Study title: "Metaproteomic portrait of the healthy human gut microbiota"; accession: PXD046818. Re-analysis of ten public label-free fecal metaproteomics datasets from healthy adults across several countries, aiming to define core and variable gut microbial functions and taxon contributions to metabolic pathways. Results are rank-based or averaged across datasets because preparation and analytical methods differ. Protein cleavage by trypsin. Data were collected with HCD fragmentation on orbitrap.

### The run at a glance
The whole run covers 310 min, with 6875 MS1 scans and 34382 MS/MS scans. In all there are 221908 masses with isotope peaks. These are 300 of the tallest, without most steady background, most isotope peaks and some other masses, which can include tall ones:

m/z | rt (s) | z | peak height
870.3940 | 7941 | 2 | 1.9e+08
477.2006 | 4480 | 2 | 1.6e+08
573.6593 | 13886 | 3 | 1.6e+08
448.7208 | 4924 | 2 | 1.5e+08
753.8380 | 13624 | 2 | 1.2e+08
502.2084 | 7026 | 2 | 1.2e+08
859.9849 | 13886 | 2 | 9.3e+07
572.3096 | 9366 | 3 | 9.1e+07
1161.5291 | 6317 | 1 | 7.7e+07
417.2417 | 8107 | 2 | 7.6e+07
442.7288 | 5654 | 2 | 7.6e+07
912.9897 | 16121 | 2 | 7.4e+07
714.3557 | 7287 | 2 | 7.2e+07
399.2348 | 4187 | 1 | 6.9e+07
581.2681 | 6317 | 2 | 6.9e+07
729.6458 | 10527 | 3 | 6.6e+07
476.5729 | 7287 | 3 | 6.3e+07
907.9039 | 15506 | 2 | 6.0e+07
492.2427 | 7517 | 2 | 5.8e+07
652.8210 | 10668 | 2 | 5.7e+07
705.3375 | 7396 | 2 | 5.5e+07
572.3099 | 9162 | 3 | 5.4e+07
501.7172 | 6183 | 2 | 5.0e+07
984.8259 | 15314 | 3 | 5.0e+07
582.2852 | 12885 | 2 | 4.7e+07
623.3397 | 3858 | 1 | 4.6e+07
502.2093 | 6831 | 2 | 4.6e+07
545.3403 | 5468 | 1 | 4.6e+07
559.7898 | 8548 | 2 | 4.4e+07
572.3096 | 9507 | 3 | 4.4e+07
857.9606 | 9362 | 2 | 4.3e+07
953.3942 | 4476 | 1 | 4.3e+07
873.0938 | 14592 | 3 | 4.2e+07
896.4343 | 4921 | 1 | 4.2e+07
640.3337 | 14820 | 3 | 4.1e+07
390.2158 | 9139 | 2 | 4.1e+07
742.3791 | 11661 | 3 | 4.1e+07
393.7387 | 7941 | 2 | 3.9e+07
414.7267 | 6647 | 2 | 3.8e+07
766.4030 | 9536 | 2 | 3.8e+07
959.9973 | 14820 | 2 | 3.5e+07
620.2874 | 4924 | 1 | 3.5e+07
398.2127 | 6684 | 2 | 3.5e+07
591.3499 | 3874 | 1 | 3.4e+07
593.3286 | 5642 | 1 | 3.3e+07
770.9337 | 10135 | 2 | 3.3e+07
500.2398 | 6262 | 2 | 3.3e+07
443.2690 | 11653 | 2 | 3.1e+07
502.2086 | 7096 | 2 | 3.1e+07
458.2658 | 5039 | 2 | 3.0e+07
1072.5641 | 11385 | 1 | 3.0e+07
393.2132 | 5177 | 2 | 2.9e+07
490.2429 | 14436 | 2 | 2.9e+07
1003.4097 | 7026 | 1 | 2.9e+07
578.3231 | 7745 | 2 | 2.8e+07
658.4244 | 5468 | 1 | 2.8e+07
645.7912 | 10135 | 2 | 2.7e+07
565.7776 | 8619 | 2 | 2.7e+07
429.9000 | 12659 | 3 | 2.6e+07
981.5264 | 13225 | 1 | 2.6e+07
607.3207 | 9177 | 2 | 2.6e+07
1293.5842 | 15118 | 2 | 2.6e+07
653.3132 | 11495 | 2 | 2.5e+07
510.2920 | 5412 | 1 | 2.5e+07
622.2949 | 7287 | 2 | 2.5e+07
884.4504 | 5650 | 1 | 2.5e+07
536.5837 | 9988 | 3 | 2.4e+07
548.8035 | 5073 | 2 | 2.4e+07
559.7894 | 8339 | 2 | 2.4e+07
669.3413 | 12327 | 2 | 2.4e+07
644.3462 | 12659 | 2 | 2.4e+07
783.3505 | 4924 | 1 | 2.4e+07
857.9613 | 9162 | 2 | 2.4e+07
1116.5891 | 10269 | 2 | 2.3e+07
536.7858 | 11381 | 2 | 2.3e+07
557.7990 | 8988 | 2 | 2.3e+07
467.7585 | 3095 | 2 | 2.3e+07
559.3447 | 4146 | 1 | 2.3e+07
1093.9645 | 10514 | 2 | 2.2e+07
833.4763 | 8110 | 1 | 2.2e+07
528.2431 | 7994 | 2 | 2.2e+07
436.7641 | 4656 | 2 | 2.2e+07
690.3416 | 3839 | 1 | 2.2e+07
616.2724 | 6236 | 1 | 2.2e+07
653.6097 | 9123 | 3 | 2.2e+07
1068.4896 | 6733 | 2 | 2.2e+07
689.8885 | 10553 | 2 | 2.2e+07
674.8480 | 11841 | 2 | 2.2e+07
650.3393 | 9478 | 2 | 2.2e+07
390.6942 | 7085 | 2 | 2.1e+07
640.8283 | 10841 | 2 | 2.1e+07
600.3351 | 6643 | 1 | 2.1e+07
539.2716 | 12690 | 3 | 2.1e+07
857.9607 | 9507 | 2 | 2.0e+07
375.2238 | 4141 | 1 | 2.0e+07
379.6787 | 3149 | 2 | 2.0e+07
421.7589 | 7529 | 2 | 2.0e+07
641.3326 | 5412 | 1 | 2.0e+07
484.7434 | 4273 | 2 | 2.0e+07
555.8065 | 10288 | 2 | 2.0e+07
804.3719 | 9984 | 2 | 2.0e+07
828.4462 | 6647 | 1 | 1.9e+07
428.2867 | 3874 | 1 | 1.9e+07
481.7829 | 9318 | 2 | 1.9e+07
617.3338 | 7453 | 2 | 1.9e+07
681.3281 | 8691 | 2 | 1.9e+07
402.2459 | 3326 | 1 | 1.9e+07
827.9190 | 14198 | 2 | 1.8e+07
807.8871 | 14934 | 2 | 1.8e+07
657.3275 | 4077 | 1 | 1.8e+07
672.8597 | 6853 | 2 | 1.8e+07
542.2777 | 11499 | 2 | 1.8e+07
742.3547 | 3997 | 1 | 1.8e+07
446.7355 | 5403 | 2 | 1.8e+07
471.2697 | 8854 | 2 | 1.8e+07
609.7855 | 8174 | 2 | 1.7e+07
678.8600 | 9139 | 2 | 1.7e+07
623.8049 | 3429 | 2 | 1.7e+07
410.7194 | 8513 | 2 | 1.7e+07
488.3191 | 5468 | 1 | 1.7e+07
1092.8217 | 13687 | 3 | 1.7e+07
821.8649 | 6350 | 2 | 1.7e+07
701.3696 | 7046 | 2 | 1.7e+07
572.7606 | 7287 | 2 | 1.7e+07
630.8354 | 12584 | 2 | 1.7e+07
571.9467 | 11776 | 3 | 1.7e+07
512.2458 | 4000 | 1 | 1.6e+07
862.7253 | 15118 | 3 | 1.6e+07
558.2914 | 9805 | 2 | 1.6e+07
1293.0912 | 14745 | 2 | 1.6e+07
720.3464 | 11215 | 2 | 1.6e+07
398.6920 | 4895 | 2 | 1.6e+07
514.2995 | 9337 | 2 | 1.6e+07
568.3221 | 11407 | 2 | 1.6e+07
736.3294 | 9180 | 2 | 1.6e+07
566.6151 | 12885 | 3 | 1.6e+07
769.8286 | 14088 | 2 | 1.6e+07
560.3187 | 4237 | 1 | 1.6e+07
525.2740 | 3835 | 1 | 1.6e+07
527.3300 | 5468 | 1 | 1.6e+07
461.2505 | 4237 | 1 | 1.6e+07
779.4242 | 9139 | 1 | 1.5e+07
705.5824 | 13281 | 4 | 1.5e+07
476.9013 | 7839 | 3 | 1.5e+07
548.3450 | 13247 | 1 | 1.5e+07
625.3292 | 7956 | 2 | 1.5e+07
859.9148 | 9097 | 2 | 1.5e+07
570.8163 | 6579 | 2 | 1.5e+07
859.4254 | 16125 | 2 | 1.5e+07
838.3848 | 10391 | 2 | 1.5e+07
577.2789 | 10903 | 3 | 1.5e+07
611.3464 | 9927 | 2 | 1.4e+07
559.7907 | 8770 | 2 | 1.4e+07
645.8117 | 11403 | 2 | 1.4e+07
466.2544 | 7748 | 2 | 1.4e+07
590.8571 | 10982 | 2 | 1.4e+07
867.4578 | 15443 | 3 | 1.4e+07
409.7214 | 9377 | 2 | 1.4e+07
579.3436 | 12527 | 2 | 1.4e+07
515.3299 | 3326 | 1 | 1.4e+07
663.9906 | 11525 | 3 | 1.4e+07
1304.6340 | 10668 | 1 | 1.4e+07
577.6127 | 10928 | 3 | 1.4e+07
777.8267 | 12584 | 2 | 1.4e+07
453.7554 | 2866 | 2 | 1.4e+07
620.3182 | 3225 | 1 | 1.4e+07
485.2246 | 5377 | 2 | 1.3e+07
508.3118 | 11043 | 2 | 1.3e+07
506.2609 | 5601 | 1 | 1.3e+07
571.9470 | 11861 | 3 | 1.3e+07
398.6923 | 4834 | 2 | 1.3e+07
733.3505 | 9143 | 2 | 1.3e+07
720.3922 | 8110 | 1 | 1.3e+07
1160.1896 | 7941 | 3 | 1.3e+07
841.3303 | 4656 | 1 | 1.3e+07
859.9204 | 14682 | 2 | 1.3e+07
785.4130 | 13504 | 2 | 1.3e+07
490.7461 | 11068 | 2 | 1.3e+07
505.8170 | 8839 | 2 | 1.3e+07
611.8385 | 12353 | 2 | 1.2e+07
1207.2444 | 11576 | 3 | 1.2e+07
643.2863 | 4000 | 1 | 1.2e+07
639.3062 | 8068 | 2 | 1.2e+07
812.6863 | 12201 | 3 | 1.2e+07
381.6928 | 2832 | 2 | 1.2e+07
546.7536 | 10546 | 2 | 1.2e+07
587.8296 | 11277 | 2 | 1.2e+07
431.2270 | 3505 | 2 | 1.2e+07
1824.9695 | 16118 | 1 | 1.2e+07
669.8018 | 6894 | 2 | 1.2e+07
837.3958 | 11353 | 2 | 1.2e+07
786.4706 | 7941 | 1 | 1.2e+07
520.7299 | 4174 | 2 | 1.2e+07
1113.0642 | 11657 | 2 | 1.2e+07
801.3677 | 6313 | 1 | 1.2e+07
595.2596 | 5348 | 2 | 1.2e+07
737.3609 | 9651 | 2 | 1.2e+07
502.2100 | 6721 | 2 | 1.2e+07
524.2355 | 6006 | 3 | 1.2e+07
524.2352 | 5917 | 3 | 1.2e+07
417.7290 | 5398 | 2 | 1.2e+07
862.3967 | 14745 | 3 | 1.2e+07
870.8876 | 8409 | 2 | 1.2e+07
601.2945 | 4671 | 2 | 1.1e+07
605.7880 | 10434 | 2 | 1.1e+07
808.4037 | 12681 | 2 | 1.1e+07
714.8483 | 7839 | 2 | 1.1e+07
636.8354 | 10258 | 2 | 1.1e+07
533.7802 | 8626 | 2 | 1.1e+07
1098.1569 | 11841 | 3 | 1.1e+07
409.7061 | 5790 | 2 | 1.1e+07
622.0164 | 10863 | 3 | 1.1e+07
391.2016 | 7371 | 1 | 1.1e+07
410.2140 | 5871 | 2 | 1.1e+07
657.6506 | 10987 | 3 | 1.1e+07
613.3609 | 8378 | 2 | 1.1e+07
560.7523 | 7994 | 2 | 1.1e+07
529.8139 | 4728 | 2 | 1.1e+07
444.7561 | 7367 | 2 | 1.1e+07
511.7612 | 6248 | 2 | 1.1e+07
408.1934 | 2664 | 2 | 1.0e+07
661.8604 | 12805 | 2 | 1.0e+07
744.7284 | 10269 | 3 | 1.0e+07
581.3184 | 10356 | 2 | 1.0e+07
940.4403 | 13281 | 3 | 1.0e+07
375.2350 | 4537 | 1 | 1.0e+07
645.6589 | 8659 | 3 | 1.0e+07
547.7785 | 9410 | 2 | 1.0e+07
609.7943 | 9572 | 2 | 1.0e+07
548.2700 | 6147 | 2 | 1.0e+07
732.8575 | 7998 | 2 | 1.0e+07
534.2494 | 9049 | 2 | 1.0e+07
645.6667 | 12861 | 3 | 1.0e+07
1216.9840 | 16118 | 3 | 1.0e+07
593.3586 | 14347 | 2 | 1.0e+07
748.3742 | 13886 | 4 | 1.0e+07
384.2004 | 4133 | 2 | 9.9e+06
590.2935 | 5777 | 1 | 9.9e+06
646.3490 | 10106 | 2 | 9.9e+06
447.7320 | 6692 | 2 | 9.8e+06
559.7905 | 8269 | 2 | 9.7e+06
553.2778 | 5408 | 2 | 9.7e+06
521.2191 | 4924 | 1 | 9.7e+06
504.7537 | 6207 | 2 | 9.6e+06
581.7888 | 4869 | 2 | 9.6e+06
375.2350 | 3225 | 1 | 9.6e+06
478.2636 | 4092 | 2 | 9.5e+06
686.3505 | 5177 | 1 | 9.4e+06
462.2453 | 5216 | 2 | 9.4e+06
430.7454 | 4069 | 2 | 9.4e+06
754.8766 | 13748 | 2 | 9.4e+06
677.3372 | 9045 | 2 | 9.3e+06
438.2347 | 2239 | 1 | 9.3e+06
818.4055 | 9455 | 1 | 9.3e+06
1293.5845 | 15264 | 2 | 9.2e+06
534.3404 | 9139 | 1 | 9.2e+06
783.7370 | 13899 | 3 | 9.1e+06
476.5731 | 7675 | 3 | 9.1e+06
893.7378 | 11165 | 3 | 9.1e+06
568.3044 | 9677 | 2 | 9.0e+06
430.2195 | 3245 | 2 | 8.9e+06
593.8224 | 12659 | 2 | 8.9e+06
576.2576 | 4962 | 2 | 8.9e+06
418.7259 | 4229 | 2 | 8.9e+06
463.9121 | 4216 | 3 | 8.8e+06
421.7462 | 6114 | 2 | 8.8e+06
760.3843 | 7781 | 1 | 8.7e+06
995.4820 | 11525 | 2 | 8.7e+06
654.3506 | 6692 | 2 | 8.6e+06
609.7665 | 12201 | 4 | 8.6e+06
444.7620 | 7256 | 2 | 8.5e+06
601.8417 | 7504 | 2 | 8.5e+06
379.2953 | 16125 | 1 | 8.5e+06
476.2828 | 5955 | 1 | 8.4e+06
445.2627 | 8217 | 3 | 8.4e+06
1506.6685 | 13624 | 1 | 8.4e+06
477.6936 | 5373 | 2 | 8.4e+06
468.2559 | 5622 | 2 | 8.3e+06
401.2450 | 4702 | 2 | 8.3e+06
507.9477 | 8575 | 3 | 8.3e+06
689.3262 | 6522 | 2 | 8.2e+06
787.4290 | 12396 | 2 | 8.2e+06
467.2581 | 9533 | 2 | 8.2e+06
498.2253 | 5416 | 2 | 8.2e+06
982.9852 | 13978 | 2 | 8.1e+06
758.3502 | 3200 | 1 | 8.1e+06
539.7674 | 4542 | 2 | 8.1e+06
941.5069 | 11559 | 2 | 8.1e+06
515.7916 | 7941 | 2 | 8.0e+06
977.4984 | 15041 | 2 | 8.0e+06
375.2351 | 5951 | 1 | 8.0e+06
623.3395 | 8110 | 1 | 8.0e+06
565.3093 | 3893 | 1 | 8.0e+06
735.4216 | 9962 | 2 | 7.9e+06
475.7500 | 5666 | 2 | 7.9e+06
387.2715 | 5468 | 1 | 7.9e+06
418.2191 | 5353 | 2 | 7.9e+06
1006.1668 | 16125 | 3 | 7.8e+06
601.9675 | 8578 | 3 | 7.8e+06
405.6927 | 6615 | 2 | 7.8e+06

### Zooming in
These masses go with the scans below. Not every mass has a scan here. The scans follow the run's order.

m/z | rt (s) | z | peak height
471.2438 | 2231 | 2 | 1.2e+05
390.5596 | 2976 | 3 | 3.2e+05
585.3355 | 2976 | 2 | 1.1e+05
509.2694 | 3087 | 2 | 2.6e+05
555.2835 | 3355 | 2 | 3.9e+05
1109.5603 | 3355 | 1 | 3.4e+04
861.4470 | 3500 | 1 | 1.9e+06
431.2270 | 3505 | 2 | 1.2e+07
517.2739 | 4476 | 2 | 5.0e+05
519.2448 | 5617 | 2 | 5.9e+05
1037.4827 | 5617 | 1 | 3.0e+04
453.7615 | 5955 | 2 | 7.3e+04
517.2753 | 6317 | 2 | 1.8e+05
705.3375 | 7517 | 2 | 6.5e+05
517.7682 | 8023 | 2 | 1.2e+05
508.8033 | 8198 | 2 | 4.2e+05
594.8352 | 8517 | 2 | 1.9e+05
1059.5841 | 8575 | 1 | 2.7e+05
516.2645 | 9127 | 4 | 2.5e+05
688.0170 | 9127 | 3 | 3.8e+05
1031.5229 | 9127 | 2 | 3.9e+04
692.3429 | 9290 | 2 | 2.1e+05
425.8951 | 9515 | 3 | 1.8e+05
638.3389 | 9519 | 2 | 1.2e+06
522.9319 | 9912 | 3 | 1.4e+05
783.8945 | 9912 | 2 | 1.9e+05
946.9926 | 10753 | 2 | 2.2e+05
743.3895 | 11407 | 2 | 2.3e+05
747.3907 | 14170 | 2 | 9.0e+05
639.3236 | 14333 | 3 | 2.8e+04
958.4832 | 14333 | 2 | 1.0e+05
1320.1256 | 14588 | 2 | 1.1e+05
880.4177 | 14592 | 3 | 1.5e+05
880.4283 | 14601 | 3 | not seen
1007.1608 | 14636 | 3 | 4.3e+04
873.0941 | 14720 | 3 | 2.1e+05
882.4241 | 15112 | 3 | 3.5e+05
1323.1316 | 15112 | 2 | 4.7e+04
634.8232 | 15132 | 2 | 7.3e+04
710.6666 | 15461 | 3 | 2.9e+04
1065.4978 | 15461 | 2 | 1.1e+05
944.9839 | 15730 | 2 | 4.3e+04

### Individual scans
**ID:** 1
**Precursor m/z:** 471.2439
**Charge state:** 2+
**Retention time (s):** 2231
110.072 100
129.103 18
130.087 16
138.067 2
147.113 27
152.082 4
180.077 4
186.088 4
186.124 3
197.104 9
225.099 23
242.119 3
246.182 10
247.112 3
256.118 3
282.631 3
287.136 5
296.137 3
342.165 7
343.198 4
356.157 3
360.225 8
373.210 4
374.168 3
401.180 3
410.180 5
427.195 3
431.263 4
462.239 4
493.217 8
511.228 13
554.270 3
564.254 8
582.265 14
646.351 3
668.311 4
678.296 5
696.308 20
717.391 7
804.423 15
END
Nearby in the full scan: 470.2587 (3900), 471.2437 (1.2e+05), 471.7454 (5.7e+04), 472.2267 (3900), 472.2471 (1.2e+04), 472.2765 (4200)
Proposed peptides:
1. HSANTANVK, probability 0.99
Peaks accounted for:
mz,ion
147.113,y1 +K
246.182,y2 +V
360.225,y3 +N
431.263,y4 +A
646.351,y6 +NT
717.391,y7 +A
804.423,y8 +S
225.099,b2 +HS
296.137,b3 +A
410.180,b4 +N
511.228,b5 +T
256.118,b5(2+)
582.265,b6 +A
696.308,b7 +N
129.103,y1-H2O
130.087,y1-NH3
343.198,y3-NH3
493.217,b5-H2O
247.112,b5-H2O(2+)
564.254,b6-H2O
282.631,b6-H2O(2+)
678.296,b7-H2O
197.104,a2
554.270,a6
668.311,a7
462.239,prec-H2O(2+)
186.088,int. AN
287.136,int. ANT
374.168,int. SANT
401.180,int. NTAN
110.072,imm H

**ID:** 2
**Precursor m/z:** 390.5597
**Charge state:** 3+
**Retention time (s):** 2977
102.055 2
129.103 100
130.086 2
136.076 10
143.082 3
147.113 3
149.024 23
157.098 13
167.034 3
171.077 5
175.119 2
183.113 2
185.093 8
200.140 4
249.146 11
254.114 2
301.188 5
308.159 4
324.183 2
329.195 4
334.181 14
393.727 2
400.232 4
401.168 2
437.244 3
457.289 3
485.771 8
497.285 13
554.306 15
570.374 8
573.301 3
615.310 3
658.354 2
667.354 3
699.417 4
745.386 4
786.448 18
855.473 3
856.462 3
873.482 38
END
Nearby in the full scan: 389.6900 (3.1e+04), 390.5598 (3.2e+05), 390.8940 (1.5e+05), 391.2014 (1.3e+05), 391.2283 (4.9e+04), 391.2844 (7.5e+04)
Proposed peptides:
1. AKPSSEIRPGK, probability 0.99
Peaks accounted for:
mz,ion
147.113,y1 +K
301.188,y3 +PG
457.289,y4 +R
570.374,y5 +I
699.417,y6 +E
786.448,y7 +S
393.727,y7(2+)
873.482,y8 +S
437.244,y8(2+)
485.771,y9(2+) +P
324.183,y9(3+)
200.140,b2 +AK
129.103,y1-H2O
130.086,y1-NH3
855.473,y8-H2O
856.462,y8-NH3
183.113,b2-NH3
401.168,int. PSSE
102.055,imm E

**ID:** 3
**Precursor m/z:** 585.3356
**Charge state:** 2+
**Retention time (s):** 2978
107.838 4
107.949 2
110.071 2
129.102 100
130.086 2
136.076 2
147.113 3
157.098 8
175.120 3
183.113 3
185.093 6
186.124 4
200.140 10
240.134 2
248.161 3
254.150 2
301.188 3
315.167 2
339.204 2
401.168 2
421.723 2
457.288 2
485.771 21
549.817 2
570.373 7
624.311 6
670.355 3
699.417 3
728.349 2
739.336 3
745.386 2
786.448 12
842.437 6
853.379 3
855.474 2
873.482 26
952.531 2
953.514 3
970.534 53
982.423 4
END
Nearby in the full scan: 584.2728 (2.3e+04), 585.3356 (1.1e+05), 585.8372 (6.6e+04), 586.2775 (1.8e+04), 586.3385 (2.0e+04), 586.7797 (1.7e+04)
Same neutral mass as scan 2, in a different charge state and at about the same time. The peaks in common include that scan's y1, y3, y4, y5, y6, y7, y8 and y9(2+).
Proposed peptides:
1. AKPSSEIRPGK, probability 0.99
Peaks accounted for:
mz,ion
147.113,y1 +K
301.188,y3 +PG
457.288,y4 +R
570.373,y5 +I
699.417,y6 +E
786.448,y7 +S
873.482,y8 +S
970.534,y9 +P
485.771,y9(2+)
549.817,y10(2+) +K
200.140,b2 +AK
129.102,y1-H2O
130.086,y1-NH3
186.124,y2-H2O
855.474,y8-H2O
952.531,y9-H2O
953.514,y9-NH3
183.113,b2-NH3
157.098,int. PS-CO
185.093,int. PS
401.168,int. PSSE
670.355,int. PSSEIR

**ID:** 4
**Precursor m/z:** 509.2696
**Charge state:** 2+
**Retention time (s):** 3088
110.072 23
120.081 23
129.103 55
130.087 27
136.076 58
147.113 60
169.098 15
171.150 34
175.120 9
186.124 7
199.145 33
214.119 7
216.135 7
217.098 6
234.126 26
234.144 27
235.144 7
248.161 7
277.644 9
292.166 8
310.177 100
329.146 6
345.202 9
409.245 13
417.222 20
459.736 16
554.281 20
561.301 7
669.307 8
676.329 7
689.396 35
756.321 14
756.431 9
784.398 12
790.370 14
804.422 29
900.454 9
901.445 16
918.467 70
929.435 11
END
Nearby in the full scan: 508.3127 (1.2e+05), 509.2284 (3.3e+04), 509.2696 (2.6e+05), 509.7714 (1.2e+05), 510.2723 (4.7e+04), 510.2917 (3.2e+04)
Proposed peptides:
1. VNDLRGESK, probability 0.99
Peaks accounted for:
mz,ion
147.113,y1 +K
234.144,y2 +S
689.396,y6
345.202,y6(2+)
804.422,y7 +D
918.467,y8 +N
459.736,y8(2+)
214.119,b2 +VN
329.146,b3 +D
784.398,b7
129.103,y1-H2O
130.087,y1-NH3
216.135,y2-H2O
900.454,y8-H2O
901.445,y8-NH3
186.124,a2

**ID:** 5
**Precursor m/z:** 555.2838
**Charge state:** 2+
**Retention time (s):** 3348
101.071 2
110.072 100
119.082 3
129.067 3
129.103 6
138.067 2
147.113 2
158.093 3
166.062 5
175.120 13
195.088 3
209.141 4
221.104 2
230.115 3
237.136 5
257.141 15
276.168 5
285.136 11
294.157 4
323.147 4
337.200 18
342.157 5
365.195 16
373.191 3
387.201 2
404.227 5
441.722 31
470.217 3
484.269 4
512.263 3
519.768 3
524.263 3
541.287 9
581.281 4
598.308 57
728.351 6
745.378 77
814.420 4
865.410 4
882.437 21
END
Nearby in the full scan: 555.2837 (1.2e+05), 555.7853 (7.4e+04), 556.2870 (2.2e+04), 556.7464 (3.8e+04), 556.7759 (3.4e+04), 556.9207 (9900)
Proposed peptides:
1. AGVHFGHQTR, probability 0.99
Peaks accounted for:
mz,ion
175.120,y1 +R
276.168,y2 +T
404.227,y3 +Q
541.287,y4 +H
598.308,y5 +G
745.378,y6 +F
373.191,y6(2+)
882.437,y7 +H
441.722,y7(2+)
519.768,y9(2+) +GV
129.067,b2 +AG
365.195,b4 +VH
512.263,b5 +F
158.093,y1-NH3
387.201,y3-NH3
524.263,y4-NH3
581.281,y5-NH3
728.351,y6-NH3
865.410,y7-NH3
101.071,a2
337.200,a4
484.269,a5
195.088,int. GH
209.141,int. VH-CO
230.115,int. QT
237.136,int. VH
257.141,int. HF-CO
285.136,int. HF
294.157,int. GVH
323.147,int. GHQ
342.157,int. HFG
470.217,int. FGHQ
110.072,imm H

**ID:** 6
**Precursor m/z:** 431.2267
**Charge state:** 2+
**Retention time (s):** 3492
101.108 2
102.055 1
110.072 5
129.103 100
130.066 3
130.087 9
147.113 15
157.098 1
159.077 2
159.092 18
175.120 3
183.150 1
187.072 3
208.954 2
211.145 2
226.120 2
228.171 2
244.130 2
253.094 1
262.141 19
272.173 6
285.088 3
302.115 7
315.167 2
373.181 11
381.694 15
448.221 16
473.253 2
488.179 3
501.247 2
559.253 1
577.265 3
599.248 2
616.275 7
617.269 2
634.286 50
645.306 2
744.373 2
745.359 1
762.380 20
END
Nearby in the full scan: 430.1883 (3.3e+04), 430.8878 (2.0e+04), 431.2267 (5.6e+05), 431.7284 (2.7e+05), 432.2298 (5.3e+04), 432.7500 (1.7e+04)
Proposed peptides:
1. VKGEWDK, probability 0.99
Peaks accounted for:
mz,ion
147.113,y1 +K
262.141,y2 +D
448.221,y3 +W
577.265,y4 +E
634.286,y5 +G
762.380,y6 +K
381.694,y6(2+)
228.171,b2 +VK
129.103,y1-H2O
130.087,y1-NH3
244.130,y2-H2O
559.253,y4-H2O
616.275,y5-H2O
744.373,y6-H2O
745.359,y6-NH3
373.181,y6-NH3(2+)
211.145,b2-NH3
159.077,int. GE-CO
187.072,int. GE
302.115,int. WD
315.167,int. KGE
488.179,int. GEWD
501.247,int. KGEW
101.108,imm K
102.055,imm E
159.092,imm W

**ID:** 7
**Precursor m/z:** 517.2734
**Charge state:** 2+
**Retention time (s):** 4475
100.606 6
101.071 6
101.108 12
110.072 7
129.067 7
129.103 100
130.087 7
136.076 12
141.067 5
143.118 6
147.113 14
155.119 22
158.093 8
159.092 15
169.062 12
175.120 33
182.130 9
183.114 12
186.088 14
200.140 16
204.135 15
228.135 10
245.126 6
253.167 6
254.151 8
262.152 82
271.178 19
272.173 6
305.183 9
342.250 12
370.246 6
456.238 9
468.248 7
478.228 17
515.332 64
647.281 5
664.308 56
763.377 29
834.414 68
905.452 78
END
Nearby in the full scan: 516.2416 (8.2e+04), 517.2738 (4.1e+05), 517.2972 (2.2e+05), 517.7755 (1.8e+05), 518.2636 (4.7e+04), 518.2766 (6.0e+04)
Proposed peptides:
1. KAAVWTDSR, probability 0.99
Peaks accounted for:
mz,ion
175.120,y1 +R
262.152,y2 +S
478.228,y4 +TD
664.308,y5 +W
763.377,y6 +V
834.414,y7 +A
905.452,y8 +A
200.140,b2 +KA
271.178,b3 +A
370.246,b4 +V
158.093,y1-NH3
245.126,y2-NH3
647.281,y5-NH3
182.130,b2-H2O
183.114,b2-NH3
253.167,b3-H2O
254.151,b3-NH3
101.108,a1
342.250,a4
159.092,imm W

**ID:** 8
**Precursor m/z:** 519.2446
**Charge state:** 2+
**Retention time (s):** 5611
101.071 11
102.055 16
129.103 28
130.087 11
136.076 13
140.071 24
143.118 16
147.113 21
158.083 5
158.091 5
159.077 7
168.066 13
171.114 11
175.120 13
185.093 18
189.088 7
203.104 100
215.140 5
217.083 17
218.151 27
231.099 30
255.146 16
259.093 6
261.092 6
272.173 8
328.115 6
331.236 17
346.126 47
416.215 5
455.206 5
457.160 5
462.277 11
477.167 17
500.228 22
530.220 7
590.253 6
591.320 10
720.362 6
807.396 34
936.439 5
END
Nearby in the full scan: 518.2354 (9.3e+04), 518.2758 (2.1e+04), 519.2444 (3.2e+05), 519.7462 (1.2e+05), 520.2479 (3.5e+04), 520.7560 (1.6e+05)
Proposed peptides:
1. TESEEMLAK, probability 0.99
Peaks accounted for:
mz,ion
147.113,y1 +K
218.151,y2 +A
331.236,y3 +L
462.277,y4 +M
591.320,y5 +E
720.362,y6 +E
807.396,y7 +S
936.439,y8 +E
231.099,b2 +TE
129.103,y1-H2O
130.087,y1-NH3
203.104,a2
189.088,int. ES-CO
217.083,int. ES
259.093,int. EE
261.092,int. EM
328.115,int. ESE-H2O
346.126,int. ESE
477.167,int. SEEM
102.055,imm E

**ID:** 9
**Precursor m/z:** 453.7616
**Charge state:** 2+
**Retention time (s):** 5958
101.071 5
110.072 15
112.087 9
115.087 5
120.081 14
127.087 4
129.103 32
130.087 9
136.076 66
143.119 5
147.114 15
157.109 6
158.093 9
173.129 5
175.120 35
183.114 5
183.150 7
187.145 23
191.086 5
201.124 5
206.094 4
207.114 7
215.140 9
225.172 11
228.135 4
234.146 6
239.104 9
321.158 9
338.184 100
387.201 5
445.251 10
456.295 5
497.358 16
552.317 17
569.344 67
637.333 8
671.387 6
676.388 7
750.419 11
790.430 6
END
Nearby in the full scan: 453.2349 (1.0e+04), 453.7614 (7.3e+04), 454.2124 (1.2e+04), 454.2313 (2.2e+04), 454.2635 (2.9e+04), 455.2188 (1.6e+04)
Proposed peptides:
1. RLLADYR, probability 0.98
Peaks accounted for:
mz,ion
175.120,y1 +R
338.184,y2 +Y
637.333,y5 +LAD
750.419,y6 +L
569.344,b5
157.109,y1-H2O
158.093,y1-NH3
321.158,y2-NH3
552.317,b5-NH3
445.251,prec-NH3(2+)
112.087,imm R-NH3
136.076,imm Y

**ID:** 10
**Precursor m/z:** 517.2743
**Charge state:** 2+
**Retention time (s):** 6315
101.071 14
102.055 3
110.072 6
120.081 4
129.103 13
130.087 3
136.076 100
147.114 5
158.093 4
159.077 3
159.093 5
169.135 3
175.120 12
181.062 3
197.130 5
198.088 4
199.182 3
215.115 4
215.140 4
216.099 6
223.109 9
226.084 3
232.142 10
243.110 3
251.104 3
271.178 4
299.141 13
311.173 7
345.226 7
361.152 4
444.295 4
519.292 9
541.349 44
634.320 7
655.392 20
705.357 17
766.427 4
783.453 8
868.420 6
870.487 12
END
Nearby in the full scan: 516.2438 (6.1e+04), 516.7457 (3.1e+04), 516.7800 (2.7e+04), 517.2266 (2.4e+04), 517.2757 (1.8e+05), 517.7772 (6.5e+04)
Proposed peptides:
1. YSQNPVIGR, probability 0.99
Peaks accounted for:
mz,ion
175.120,y1 +R
232.142,y2 +G
345.226,y3 +I
444.295,y4 +V
541.349,y5 +P
271.178,y5(2+)
655.392,y6 +N
783.453,y7 +Q
870.487,y8 +S
251.104,b2 +YS
158.093,y1-NH3
215.115,y2-NH3
766.427,y7-NH3
361.152,b3-H2O
223.109,a2
169.135,int. PV-CO
197.130,int. PV
198.088,int. SQ-H2O
216.099,int. SQ
243.110,int. QN
311.173,int. NPV
101.071,imm Q
136.076,imm Y

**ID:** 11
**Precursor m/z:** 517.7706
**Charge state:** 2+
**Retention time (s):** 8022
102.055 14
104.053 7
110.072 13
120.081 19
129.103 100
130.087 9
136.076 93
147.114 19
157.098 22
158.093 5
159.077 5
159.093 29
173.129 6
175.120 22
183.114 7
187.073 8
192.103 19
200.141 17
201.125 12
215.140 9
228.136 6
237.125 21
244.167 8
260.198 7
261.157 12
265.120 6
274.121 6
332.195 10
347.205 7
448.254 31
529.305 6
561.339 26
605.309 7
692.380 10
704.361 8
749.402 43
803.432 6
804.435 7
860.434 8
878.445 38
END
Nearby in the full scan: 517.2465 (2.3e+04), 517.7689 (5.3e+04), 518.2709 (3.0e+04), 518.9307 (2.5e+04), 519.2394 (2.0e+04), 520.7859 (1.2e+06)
Proposed peptides:
1. GVEGMITTAR, probability 0.99
Peaks accounted for:
mz,ion
175.120,y1 +R
347.205,y3 +TA
448.254,y4 +T
561.339,y5 +I
692.380,y6 +M
749.402,y7 +G
878.445,y8 +E
157.098,b2 +GV
158.093,y1-NH3
129.103,a2
159.077,int. EG-CO
187.073,int. EG
215.140,int. IT
102.055,imm E
104.053,imm M

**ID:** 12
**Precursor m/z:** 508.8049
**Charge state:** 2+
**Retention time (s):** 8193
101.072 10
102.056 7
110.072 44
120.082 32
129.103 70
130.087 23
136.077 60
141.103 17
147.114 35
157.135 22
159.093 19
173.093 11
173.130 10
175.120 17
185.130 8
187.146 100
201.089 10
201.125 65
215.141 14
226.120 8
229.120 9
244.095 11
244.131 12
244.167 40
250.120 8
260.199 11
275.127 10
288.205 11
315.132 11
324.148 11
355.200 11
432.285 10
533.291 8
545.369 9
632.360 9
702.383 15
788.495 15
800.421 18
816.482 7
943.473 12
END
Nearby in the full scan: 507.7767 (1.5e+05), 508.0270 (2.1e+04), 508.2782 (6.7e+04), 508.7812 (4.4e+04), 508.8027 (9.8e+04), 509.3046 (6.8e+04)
Proposed peptides:
1. DLDKITALK, probability 0.99
Peaks accounted for:
mz,ion
147.114,y1 +K
260.199,y2 +L
432.285,y4 +TA
545.369,y5 +I
788.495,y7 +DK
229.120,b2 +DL
129.103,y1-H2O
130.087,y1-NH3
201.125,a2

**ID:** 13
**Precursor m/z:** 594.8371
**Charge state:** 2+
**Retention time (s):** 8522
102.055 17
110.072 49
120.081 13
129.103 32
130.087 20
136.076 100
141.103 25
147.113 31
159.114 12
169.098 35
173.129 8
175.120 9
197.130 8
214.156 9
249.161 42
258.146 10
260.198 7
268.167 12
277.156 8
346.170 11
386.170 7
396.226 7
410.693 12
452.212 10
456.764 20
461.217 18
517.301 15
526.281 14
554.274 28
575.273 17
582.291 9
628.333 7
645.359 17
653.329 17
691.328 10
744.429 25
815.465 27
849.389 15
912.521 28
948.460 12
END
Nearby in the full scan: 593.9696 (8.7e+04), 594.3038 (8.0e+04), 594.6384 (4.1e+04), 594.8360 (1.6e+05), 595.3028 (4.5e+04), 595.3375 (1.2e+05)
Proposed peptides:
1. LYPAVQGEAIK, probability 0.99
Peaks accounted for:
mz,ion
147.113,y1 +K
260.198,y2 +I
517.301,y5 +GEA
645.359,y6 +Q
744.429,y7 +V
815.465,y8 +A
912.521,y9 +P
456.764,y9(2+)
277.156,b2 +LY
129.103,y1-H2O
130.087,y1-NH3
628.333,y6-NH3
249.161,a2
141.103,int. PA-CO
169.098,int. PA
268.167,int. PAV
386.170,int. QGEA
396.226,int. PAVQ
582.291,int. PAVQGE
102.055,imm E
136.076,imm Y

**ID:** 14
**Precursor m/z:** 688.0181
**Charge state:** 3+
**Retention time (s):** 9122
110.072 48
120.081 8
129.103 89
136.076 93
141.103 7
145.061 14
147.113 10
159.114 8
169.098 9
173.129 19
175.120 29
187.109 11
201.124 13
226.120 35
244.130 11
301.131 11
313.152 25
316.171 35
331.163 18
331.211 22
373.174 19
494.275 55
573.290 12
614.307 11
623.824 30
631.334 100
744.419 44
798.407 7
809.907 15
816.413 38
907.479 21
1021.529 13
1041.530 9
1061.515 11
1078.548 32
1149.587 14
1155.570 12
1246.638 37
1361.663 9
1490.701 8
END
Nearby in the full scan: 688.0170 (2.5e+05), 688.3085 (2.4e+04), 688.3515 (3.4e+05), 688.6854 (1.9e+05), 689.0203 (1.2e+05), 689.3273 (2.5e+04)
Proposed peptides:
1. GSVSLKEDPAGNYIHYGVR, probability 0.99
Peaks accounted for:
mz,ion
175.120,y1 +R
331.211,y3 +GV
494.275,y4 +Y
631.334,y5 +H
316.171,y5(2+)
744.419,y6 +I
907.479,y7 +Y
1021.529,y8 +N
1078.548,y9 +G
1149.587,y10 +A
1246.638,y11 +P
623.824,y11(2+)
1361.663,y12 +D
1490.701,y13 +E
809.907,y14(2+) +K
145.061,b2 +GS
244.130,b3 +V
331.163,b4 +S
816.413,b8
1041.530,b11 +PAG
1155.570,b12 +N
614.307,y5-NH3
1061.515,y9-NH3
226.120,b3-H2O
313.152,b4-H2O
798.407,b8-H2O
141.103,int. PA-CO
159.114,int. SV-CO
169.098,int. PA
173.129,int. SL-CO
187.109,int. SV
201.124,int. SL
301.131,int. HY
373.174,int. KED
110.072,imm H
136.076,imm Y

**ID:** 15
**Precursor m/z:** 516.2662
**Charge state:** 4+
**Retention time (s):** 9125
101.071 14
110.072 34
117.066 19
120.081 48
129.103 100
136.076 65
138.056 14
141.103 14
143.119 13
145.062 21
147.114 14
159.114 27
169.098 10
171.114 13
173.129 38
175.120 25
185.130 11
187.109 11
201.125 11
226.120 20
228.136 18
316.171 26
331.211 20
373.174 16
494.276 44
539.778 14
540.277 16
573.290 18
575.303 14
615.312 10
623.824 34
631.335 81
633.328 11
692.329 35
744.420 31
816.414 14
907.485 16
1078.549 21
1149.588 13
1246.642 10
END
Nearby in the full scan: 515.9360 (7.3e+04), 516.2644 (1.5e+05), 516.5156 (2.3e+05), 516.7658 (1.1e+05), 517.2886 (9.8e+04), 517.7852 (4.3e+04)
The same neutral mass as scan 14, in a different charge state and at about the same time. Shared peaks include that scan's y5, y5(2+), y6, y7, y9, y10, y11 and y11(2+).
Proposed peptides:
1. GSVSLKEDPAGNYIHYGVR, probability 0.99
Peaks accounted for:
mz,ion
175.120,y1 +R
331.211,y3 +GV
494.276,y4 +Y
631.335,y5 +H
316.171,y5(2+)
744.420,y6 +I
907.485,y7 +Y
1078.549,y9 +GN
539.778,y9(2+)
1149.588,y10 +A
575.303,y10(2+)
1246.642,y11 +P
623.824,y11(2+)
540.277,y14(3+) +KED
145.062,b2 +GS
816.414,b8
615.312,y11-NH3(2+)
226.120,b3-H2O
117.066,a2
141.103,int. PA-CO
159.114,int. SV-CO
169.098,int. PA
173.129,int. SL-CO
187.109,int. SV
201.125,int. SL
373.174,int. KED
110.072,imm H
136.076,imm Y

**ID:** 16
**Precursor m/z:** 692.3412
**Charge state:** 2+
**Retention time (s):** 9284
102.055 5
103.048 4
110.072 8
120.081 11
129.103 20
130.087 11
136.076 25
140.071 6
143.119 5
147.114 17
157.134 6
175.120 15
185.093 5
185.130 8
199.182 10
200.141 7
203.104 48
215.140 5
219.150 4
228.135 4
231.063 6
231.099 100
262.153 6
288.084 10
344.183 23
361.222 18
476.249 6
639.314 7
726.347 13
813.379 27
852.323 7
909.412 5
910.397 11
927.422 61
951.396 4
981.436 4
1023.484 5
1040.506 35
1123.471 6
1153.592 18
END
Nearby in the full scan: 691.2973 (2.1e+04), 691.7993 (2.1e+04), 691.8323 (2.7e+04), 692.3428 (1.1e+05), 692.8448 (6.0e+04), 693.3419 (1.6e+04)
Proposed peptides: no confident match

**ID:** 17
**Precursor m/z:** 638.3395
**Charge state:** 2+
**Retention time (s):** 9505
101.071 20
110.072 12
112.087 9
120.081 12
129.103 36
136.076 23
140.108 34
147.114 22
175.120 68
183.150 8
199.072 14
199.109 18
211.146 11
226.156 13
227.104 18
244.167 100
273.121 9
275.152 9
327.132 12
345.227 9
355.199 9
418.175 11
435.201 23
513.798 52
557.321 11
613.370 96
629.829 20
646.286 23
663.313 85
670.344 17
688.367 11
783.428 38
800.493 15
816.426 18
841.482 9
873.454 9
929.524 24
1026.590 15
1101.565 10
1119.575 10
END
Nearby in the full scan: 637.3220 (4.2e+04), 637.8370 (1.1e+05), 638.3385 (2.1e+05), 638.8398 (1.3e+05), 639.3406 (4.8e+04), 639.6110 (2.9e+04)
Proposed peptides:
1. RYDIDPIIDR, probability 0.99
Peaks accounted for:
mz,ion
175.120,y1 +R
613.370,y5
841.482,y7 +ID
1119.575,y9 +YD
435.201,b3 +RYD
663.313,b5 +ID
873.454,b7 +PI
1101.565,b9 +ID
273.121,y2-NH3
418.175,b3-NH3
646.286,b5-NH3
629.829,prec-NH3(2+)
183.150,int. PI-CO
211.146,int. PI
112.087,imm R-NH3
136.076,imm Y

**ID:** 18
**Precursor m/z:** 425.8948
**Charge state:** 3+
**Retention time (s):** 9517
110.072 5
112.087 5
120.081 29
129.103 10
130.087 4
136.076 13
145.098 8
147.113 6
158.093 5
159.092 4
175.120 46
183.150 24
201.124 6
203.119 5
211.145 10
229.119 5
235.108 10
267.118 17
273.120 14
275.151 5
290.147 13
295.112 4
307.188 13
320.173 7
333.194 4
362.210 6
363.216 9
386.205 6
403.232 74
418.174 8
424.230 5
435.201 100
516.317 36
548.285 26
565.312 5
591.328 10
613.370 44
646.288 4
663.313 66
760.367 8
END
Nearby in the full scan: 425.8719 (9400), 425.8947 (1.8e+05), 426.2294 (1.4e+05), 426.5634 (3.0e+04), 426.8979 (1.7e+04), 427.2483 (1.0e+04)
The same neutral mass as scan 17, at another charge and at about the same time. Shared peaks include that scan's b3, b5, y1 and y5.
Proposed peptides:
1. RYDIDPIIDR, probability 0.99
Peaks accounted for:
mz,ion
175.120,y1 +R
290.147,y2 +D
403.232,y3 +I
516.317,y4 +I
613.370,y5 +P
307.188,y5(2+)
320.173,b2 +RY
435.201,b3 +D
548.285,b4 +I
663.313,b5 +D
760.367,b6 +P
158.093,y1-NH3
273.120,y2-NH3
386.205,y3-NH3
418.174,b3-NH3
646.288,b5-NH3
183.150,int. PI-CO
201.124,int. DI-CO
211.145,int. PI
229.119,int. DI
112.087,imm R-NH3
136.076,imm Y

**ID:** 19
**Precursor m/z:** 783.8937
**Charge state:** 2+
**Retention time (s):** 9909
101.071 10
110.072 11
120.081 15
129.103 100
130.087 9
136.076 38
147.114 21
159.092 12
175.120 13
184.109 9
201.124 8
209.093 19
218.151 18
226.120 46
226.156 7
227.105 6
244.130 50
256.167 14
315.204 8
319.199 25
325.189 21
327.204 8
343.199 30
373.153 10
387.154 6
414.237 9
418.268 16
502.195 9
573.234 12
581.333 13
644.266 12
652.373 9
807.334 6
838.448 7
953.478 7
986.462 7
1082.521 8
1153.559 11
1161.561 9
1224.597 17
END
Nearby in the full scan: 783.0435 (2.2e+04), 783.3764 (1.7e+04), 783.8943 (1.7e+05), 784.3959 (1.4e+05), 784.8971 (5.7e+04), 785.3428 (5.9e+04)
Proposed peptides:
1. DKVAAEDWAYVTAK, probability 0.99
Peaks accounted for:
mz,ion
147.114,y1 +K
218.151,y2 +A
319.199,y3 +T
418.268,y4 +V
581.333,y5 +Y
652.373,y6 +A
838.448,y7 +W
953.478,y8 +D
1082.521,y9 +E
1153.559,y10 +A
1224.597,y11 +A
244.130,b2 +DK
343.199,b3 +V
414.237,b4 +A
986.462,b9
129.103,y1-H2O
130.087,y1-NH3
201.124,y2-NH3
226.120,b2-H2O
227.105,b2-NH3
325.189,b3-H2O
315.204,a3
373.153,int. DWA
387.154,int. AAED
502.195,int. AEDW
136.076,imm Y
159.092,imm W

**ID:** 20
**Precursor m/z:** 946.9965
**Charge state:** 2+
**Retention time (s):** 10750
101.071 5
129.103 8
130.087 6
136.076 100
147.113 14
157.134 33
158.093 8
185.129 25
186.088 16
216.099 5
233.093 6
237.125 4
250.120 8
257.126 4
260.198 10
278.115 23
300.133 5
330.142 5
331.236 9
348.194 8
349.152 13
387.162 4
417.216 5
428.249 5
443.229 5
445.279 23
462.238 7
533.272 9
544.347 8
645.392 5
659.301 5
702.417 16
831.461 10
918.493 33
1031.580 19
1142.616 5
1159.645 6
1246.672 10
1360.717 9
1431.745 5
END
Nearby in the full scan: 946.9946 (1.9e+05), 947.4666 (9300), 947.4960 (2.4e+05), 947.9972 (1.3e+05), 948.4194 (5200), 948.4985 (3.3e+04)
Proposed peptides: not identified

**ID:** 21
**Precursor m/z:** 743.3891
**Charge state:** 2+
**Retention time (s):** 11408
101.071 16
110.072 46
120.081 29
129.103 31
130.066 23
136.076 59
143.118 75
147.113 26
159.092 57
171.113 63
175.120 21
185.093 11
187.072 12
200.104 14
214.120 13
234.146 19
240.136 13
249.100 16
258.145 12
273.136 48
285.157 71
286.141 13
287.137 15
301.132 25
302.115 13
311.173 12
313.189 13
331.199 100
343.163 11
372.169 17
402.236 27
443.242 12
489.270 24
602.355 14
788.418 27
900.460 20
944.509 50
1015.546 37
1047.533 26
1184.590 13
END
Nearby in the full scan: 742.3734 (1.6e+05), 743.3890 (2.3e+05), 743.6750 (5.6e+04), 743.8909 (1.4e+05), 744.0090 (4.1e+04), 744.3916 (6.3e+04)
Proposed peptides:
1. AVNWAGVGELSAPSK, probability 0.99
Peaks accounted for:
mz,ion
147.113,y1 +K
234.146,y2 +S
331.199,y3 +P
402.236,y4 +A
489.270,y5 +S
602.355,y6 +L
788.418,y8 +GE
944.509,y10 +GV
1015.546,y11 +A
171.113,b2 +AV
285.157,b3 +N
129.103,y1-H2O
313.189,y3-H2O
1184.590,y12-NH3
143.118,a2
185.093,int. PS
187.072,int. GE
214.120,int. VN
273.136,int. NW-CO
286.141,int. VGE
301.132,int. NW
343.163,int. GVGE
372.169,int. NWA
159.092,imm W

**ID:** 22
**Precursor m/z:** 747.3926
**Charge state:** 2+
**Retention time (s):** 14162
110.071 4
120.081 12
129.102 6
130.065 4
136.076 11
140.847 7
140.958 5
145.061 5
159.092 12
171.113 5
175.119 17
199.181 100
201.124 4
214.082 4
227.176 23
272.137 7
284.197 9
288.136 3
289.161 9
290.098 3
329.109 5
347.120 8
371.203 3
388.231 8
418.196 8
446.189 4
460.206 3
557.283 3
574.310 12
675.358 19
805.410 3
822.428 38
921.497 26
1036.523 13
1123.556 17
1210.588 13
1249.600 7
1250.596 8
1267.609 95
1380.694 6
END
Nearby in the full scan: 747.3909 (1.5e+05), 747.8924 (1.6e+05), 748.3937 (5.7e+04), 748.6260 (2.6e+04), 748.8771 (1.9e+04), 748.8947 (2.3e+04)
Proposed peptides:
1. LIGSSDVFTWVNR, probability 0.99
Peaks accounted for:
mz,ion
175.119,y1 +R
289.161,y2 +N
388.231,y3 +V
574.310,y4 +W
675.358,y5 +T
822.428,y6 +F
921.497,y7 +V
1036.523,y8 +D
1123.556,y9 +S
1210.588,y10 +S
1267.609,y11 +G
1380.694,y12 +I
227.176,b2 +LI
284.197,b3 +G
272.137,y2-NH3
371.203,y3-NH3
557.283,y4-NH3
1249.600,y11-H2O
199.181,a2
145.061,int. GS
171.113,int. IG
288.136,int. TW
290.098,int. SSD
347.120,int. GSSD
120.081,imm F
159.092,imm W
1250.596,y11-H2O iso1

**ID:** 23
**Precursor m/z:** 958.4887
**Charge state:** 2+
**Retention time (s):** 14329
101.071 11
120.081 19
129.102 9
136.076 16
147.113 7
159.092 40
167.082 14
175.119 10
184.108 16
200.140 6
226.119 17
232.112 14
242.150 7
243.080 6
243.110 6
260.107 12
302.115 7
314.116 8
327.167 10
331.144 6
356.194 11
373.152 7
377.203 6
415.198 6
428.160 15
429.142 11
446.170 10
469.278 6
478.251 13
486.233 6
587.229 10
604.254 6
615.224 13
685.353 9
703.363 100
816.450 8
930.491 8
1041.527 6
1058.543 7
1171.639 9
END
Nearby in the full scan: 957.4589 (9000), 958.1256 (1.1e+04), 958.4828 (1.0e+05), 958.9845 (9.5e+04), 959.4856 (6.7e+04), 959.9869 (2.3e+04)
Proposed peptides:
1. QMADWLIQNIPQTTEK, probability 0.99
Peaks accounted for:
mz,ion
147.113,y1 +K
377.203,y3 +TE
478.251,y4 +T
703.363,y6 +PQ
816.450,y7 +I
930.491,y8 +N
1058.543,y9 +Q
1171.639,y10 +I
260.107,b2 +QM
331.144,b3 +A
446.170,b4 +D
129.102,y1-H2O
685.353,y6-H2O
1041.527,y9-NH3
243.080,b2-NH3
314.116,b3-NH3
428.160,b4-H2O
429.142,b4-NH3
615.224,b5-NH3
101.071,a1
232.112,a2
226.119,int. PQ
242.150,int. IQ
243.110,int. QN
302.115,int. DW
327.167,int. PQT
356.194,int. IQN
373.152,int. ADW
415.198,int. DWL
469.278,int. LIQN
486.233,int. ADWL
159.092,imm W

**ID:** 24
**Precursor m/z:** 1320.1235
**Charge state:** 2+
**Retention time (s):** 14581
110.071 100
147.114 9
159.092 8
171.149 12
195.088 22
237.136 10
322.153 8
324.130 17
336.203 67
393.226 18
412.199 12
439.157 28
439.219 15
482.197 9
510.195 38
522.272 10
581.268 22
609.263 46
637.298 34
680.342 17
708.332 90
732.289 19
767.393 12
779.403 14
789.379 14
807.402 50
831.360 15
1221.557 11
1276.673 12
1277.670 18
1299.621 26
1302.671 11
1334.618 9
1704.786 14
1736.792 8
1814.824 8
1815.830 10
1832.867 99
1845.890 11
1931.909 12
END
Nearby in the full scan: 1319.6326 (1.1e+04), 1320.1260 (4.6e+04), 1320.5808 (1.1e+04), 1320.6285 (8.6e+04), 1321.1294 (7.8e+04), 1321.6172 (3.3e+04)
Proposed peptides: no reliable match

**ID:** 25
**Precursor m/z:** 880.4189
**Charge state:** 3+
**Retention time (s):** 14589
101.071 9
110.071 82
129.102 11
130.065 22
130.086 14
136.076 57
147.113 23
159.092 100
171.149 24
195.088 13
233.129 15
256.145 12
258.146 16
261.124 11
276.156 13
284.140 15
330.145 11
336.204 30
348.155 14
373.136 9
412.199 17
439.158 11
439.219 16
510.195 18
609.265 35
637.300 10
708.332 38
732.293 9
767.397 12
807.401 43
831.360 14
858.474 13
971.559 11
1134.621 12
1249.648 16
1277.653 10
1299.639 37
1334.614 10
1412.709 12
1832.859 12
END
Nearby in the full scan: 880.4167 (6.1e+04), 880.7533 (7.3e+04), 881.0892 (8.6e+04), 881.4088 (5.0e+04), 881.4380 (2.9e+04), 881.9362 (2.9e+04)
Proposed peptides: no confident match

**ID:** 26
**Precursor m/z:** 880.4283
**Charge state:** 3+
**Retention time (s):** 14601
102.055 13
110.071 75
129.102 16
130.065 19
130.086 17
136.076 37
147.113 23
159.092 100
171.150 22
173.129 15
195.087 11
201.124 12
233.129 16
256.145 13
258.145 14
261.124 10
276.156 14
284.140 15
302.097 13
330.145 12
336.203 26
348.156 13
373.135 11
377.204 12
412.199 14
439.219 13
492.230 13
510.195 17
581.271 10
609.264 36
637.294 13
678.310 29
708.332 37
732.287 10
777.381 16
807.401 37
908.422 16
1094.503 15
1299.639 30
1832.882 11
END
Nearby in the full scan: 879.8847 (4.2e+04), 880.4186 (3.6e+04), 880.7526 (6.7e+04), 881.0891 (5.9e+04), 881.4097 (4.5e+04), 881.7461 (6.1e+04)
Proposed peptides: not identified

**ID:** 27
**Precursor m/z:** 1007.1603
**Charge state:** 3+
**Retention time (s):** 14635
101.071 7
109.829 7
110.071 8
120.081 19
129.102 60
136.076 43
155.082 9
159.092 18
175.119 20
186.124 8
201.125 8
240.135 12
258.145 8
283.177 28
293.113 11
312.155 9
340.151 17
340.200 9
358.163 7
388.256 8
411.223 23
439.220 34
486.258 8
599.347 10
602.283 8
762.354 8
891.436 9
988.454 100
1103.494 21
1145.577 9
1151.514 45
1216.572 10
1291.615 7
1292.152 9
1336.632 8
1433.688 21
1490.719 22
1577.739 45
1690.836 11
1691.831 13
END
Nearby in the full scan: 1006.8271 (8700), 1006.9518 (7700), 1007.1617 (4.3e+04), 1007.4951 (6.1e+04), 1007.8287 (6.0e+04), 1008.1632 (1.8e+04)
Proposed peptides:
1. [-17.0265]-QDLVYEKEDLLISGPGKYPEYNFYR, probability 0.99
Peaks accounted for:
mz,ion
175.119,y1 +R
762.354,y5
1151.514,y8 +YPE
1336.632,y10 +GK
1433.688,y11 +P
1490.719,y12 +G
1577.739,y13 +S
1690.836,y14 +I
340.151,b3 +[-17.0265]-QDL
439.220,b4 +V
602.283,b5 +Y
988.454,b8 +EKE
1103.494,b9 +D
1216.572,b10 +L
312.155,a3
411.223,a4
155.082,int. GP
186.124,int. GK
201.125,int. IS
240.135,int. EK-H2O
258.145,int. EK
283.177,int. PGK
293.113,int. YE
340.200,int. GPGK
358.163,int. EDL
486.258,int. KEDL
101.071,imm Q
120.081,imm F
136.076,imm Y
1691.831,y14 iso1

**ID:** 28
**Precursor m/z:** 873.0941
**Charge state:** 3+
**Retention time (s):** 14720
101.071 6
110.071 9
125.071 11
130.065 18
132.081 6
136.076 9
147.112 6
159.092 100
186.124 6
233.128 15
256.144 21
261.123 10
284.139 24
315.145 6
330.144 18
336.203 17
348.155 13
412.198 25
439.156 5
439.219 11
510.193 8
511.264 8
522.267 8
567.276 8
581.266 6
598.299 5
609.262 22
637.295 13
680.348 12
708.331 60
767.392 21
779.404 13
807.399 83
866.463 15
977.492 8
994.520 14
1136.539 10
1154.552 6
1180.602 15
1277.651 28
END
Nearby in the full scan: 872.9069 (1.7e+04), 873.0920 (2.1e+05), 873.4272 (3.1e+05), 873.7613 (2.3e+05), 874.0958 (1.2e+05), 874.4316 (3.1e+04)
Proposed peptides:
1. VVHGEDAVPYSWPWQVSLQYEK, probability 0.99
Peaks accounted for:
mz,ion
147.112,y1 +K
439.219,y3 +YE
567.276,y4 +Q
284.139,y4(2+)
767.392,y6 +SL
866.463,y7 +V
994.520,y8 +Q
1180.602,y9 +W
1277.651,y10 +P
336.203,b3 +VVH
522.267,b5 +GE
637.295,b6 +D
708.331,b7 +A
807.399,b8 +V
1154.552,b11 +PYS
977.492,y8-NH3
1136.539,b11-H2O
779.404,a8
233.128,int. PY-CO
261.123,int. PY
315.145,int. WQ
330.144,int. PYS-H2O
348.155,int. PYS
412.198,int. PWQ
439.156,int. HGED
511.264,int. PWQV
598.299,int. PWQVS
101.071,imm Q
110.071,imm H
136.076,imm Y
159.092,imm W

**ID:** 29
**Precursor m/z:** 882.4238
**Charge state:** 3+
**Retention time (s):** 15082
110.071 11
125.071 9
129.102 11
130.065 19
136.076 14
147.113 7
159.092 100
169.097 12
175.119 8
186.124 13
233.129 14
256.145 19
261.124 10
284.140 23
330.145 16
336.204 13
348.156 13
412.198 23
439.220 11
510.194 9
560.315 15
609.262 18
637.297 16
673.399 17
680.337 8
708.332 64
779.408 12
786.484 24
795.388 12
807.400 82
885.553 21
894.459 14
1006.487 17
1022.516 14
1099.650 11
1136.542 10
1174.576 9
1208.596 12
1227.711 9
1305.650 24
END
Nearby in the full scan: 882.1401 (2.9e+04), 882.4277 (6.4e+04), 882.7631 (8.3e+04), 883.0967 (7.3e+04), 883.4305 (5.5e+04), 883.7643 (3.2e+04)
Relative to scan 28, the neutral mass is about 27.99 Da heavier. The peaks in common include that scan's b3, b6, b7, b8, y1, y3 and y4(2+). Shifted by that mass: that scan's y6 to 795.388, y7 to 894.459, y8 to 1022.516, y9 to 1208.596, y10 to 1305.650.
Proposed peptides:
1. VVHGEDAVPYSWPWQVS[+27.9949]LQYEK, probability 0.85
2. anything else, probability 0.15
Peaks accounted for:
mz,ion
147.113,y1 +K
439.220,y3 +YE
284.140,y4(2+) +Q
795.388,y6 +S[+27.9949]L
894.459,y7 +V
1022.516,y8 +Q
1208.596,y9 +W
1305.650,y10 +P
336.204,b3 +VVH
637.297,b6 +GED
708.332,b7 +A
807.400,b8 +V
129.102,y1-H2O
1136.542,b11-H2O
680.337,a7
779.408,a8
233.129,int. PY-CO
261.124,int. PY
330.145,int. PYS-H2O
348.156,int. PYS
412.198,int. PWQ
110.071,imm H
136.076,imm Y
159.092,imm W

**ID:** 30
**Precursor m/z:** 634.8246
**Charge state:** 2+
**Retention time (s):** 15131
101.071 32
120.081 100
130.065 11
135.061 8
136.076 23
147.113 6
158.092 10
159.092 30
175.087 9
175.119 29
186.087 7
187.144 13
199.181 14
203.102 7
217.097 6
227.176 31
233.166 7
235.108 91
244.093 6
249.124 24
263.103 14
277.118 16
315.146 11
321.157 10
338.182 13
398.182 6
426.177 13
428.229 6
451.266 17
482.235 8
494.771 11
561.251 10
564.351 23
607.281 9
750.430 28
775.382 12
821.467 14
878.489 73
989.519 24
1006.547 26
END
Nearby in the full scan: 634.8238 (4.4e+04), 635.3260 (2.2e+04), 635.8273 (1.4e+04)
Proposed peptides:
1. DFQGAWLLYR, probability 0.99
Peaks accounted for:
mz,ion
175.119,y1 +R
338.182,y2 +Y
451.266,y3 +L
564.351,y4 +L
750.430,y5 +W
821.467,y6 +A
878.489,y7 +G
1006.547,y8 +Q
263.103,b2 +DF
158.092,y1-NH3
321.157,y2-NH3
989.519,y8-NH3
235.108,a2
186.087,int. QG
199.181,int. LL-CO
227.176,int. LL
315.146,int. GAW
428.229,int. GAWL
101.071,imm Q
120.081,imm F
136.076,imm Y
159.092,imm W

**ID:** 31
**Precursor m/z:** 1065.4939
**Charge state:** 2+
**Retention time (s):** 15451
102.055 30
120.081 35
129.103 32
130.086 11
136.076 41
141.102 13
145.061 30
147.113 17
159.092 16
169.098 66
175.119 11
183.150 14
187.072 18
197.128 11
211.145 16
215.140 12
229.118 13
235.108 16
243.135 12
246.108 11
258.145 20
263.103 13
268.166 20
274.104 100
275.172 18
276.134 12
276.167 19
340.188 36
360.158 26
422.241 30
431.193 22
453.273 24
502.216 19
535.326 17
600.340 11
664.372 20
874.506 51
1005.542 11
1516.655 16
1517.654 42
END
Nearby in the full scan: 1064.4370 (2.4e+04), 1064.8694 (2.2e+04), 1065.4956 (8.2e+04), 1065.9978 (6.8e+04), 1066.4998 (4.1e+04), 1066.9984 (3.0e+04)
Proposed peptides:
1. SGEIDMTYNNMPIELFQK, probability 0.99
Peaks accounted for:
mz,ion
147.113,y1 +K
275.172,y2 +Q
422.241,y3 +F
535.326,y4 +L
664.372,y5 +E
874.506,y7 +PI
1005.542,y8 +M
145.061,b2 +SG
274.104,b3 +E
502.216,b5 +ID
129.103,y1-H2O
130.086,y1-NH3
258.145,y2-NH3
246.108,a3
183.150,int. PI-CO
187.072,int. GE
211.145,int. PI
215.140,int. EI-CO
229.118,int. ID
243.135,int. EI
276.134,int. FQ
340.188,int. PIE
360.158,int. IDM
453.273,int. PIEL
600.340,int. PIELF
102.055,imm E
120.081,imm F
136.076,imm Y

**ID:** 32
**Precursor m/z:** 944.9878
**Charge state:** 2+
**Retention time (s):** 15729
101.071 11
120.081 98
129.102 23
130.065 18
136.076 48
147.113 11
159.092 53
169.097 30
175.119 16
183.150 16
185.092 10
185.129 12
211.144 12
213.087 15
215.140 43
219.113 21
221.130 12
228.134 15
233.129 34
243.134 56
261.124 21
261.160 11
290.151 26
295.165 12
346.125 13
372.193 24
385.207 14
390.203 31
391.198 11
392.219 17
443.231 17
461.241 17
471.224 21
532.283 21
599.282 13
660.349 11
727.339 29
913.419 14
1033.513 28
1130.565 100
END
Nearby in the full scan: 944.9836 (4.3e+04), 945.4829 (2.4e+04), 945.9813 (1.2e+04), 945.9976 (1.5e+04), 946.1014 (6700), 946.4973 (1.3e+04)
Proposed peptides:
1. ELFAALNPPFEQQWAK, probability 0.99
Peaks accounted for:
mz,ion
147.113,y1 +K
660.349,y5
1033.513,y8 +PFE
1130.565,y9 +P
243.134,b2 +EL
390.203,b3 +F
461.241,b4 +A
532.283,b5 +A
129.102,y1-H2O
372.193,b3-H2O
443.231,b4-H2O
215.140,a2
185.129,int. AL
219.113,int. FA
228.134,int. LN
261.160,int. LF
290.151,int. FAA
471.224,int. PPFE
599.282,int. PPFEQ
727.339,int. PPFEQQ
101.071,imm Q
120.081,imm F
159.092,imm W

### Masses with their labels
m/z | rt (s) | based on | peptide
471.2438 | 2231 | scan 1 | HSANTANVK
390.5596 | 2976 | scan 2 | AKPSSEIRPGK
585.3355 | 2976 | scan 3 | AKPSSEIRPGK
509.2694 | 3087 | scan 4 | VNDLRGESK
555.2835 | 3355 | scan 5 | AGVHFGHQTR
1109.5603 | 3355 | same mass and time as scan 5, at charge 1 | AGVHFGHQTR
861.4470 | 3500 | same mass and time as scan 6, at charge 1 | VKGEWDK
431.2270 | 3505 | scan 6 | VKGEWDK
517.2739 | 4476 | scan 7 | KAAVWTDSR
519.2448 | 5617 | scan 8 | TESEEMLAK
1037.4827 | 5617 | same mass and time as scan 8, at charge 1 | TESEEMLAK
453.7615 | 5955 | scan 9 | RLLADYR
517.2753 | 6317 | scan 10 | YSQNPVIGR
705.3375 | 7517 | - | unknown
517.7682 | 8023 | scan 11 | GVEGMITTAR
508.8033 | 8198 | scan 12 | DLDKITALK
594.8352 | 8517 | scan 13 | LYPAVQGEAIK
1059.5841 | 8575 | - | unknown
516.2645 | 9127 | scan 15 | GSVSLKEDPAGNYIHYGVR
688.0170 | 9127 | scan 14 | GSVSLKEDPAGNYIHYGVR
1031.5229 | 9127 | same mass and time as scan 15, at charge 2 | GSVSLKEDPAGNYIHYGVR
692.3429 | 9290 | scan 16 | unknown
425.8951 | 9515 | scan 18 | RYDIDPIIDR
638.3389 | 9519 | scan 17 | RYDIDPIIDR
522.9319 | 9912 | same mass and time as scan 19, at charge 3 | DKVAAEDWAYVTAK
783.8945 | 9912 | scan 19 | DKVAAEDWAYVTAK
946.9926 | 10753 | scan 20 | unknown
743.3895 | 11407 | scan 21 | AVNWAGVGELSAPSK
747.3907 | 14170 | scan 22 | LIGSSDVFTWVNR
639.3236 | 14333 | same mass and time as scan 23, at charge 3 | QMADWLIQNIPQTTEK
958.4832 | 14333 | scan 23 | QMADWLIQNIPQTTEK
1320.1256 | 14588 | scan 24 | unknown
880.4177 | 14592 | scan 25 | unknown
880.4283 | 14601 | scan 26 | unknown
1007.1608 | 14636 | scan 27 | [-17.0265]-QDLVYEKEDLLISGPGKYPEYNFYR
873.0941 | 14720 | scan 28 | VVHGEDAVPYSWPWQVSLQYEK
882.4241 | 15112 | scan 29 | VVHGEDAVPYSWPWQVS[+27.9949]LQYEK
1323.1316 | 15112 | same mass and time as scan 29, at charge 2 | VVHGEDAVPYSWPWQVS[+27.9949]LQYEK
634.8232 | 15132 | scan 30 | DFQGAWLLYR
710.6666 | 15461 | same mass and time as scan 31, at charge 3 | SGEIDMTYNNMPIELFQK
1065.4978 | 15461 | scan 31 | SGEIDMTYNNMPIELFQK
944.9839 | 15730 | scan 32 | ELFAALNPPFEQQWAK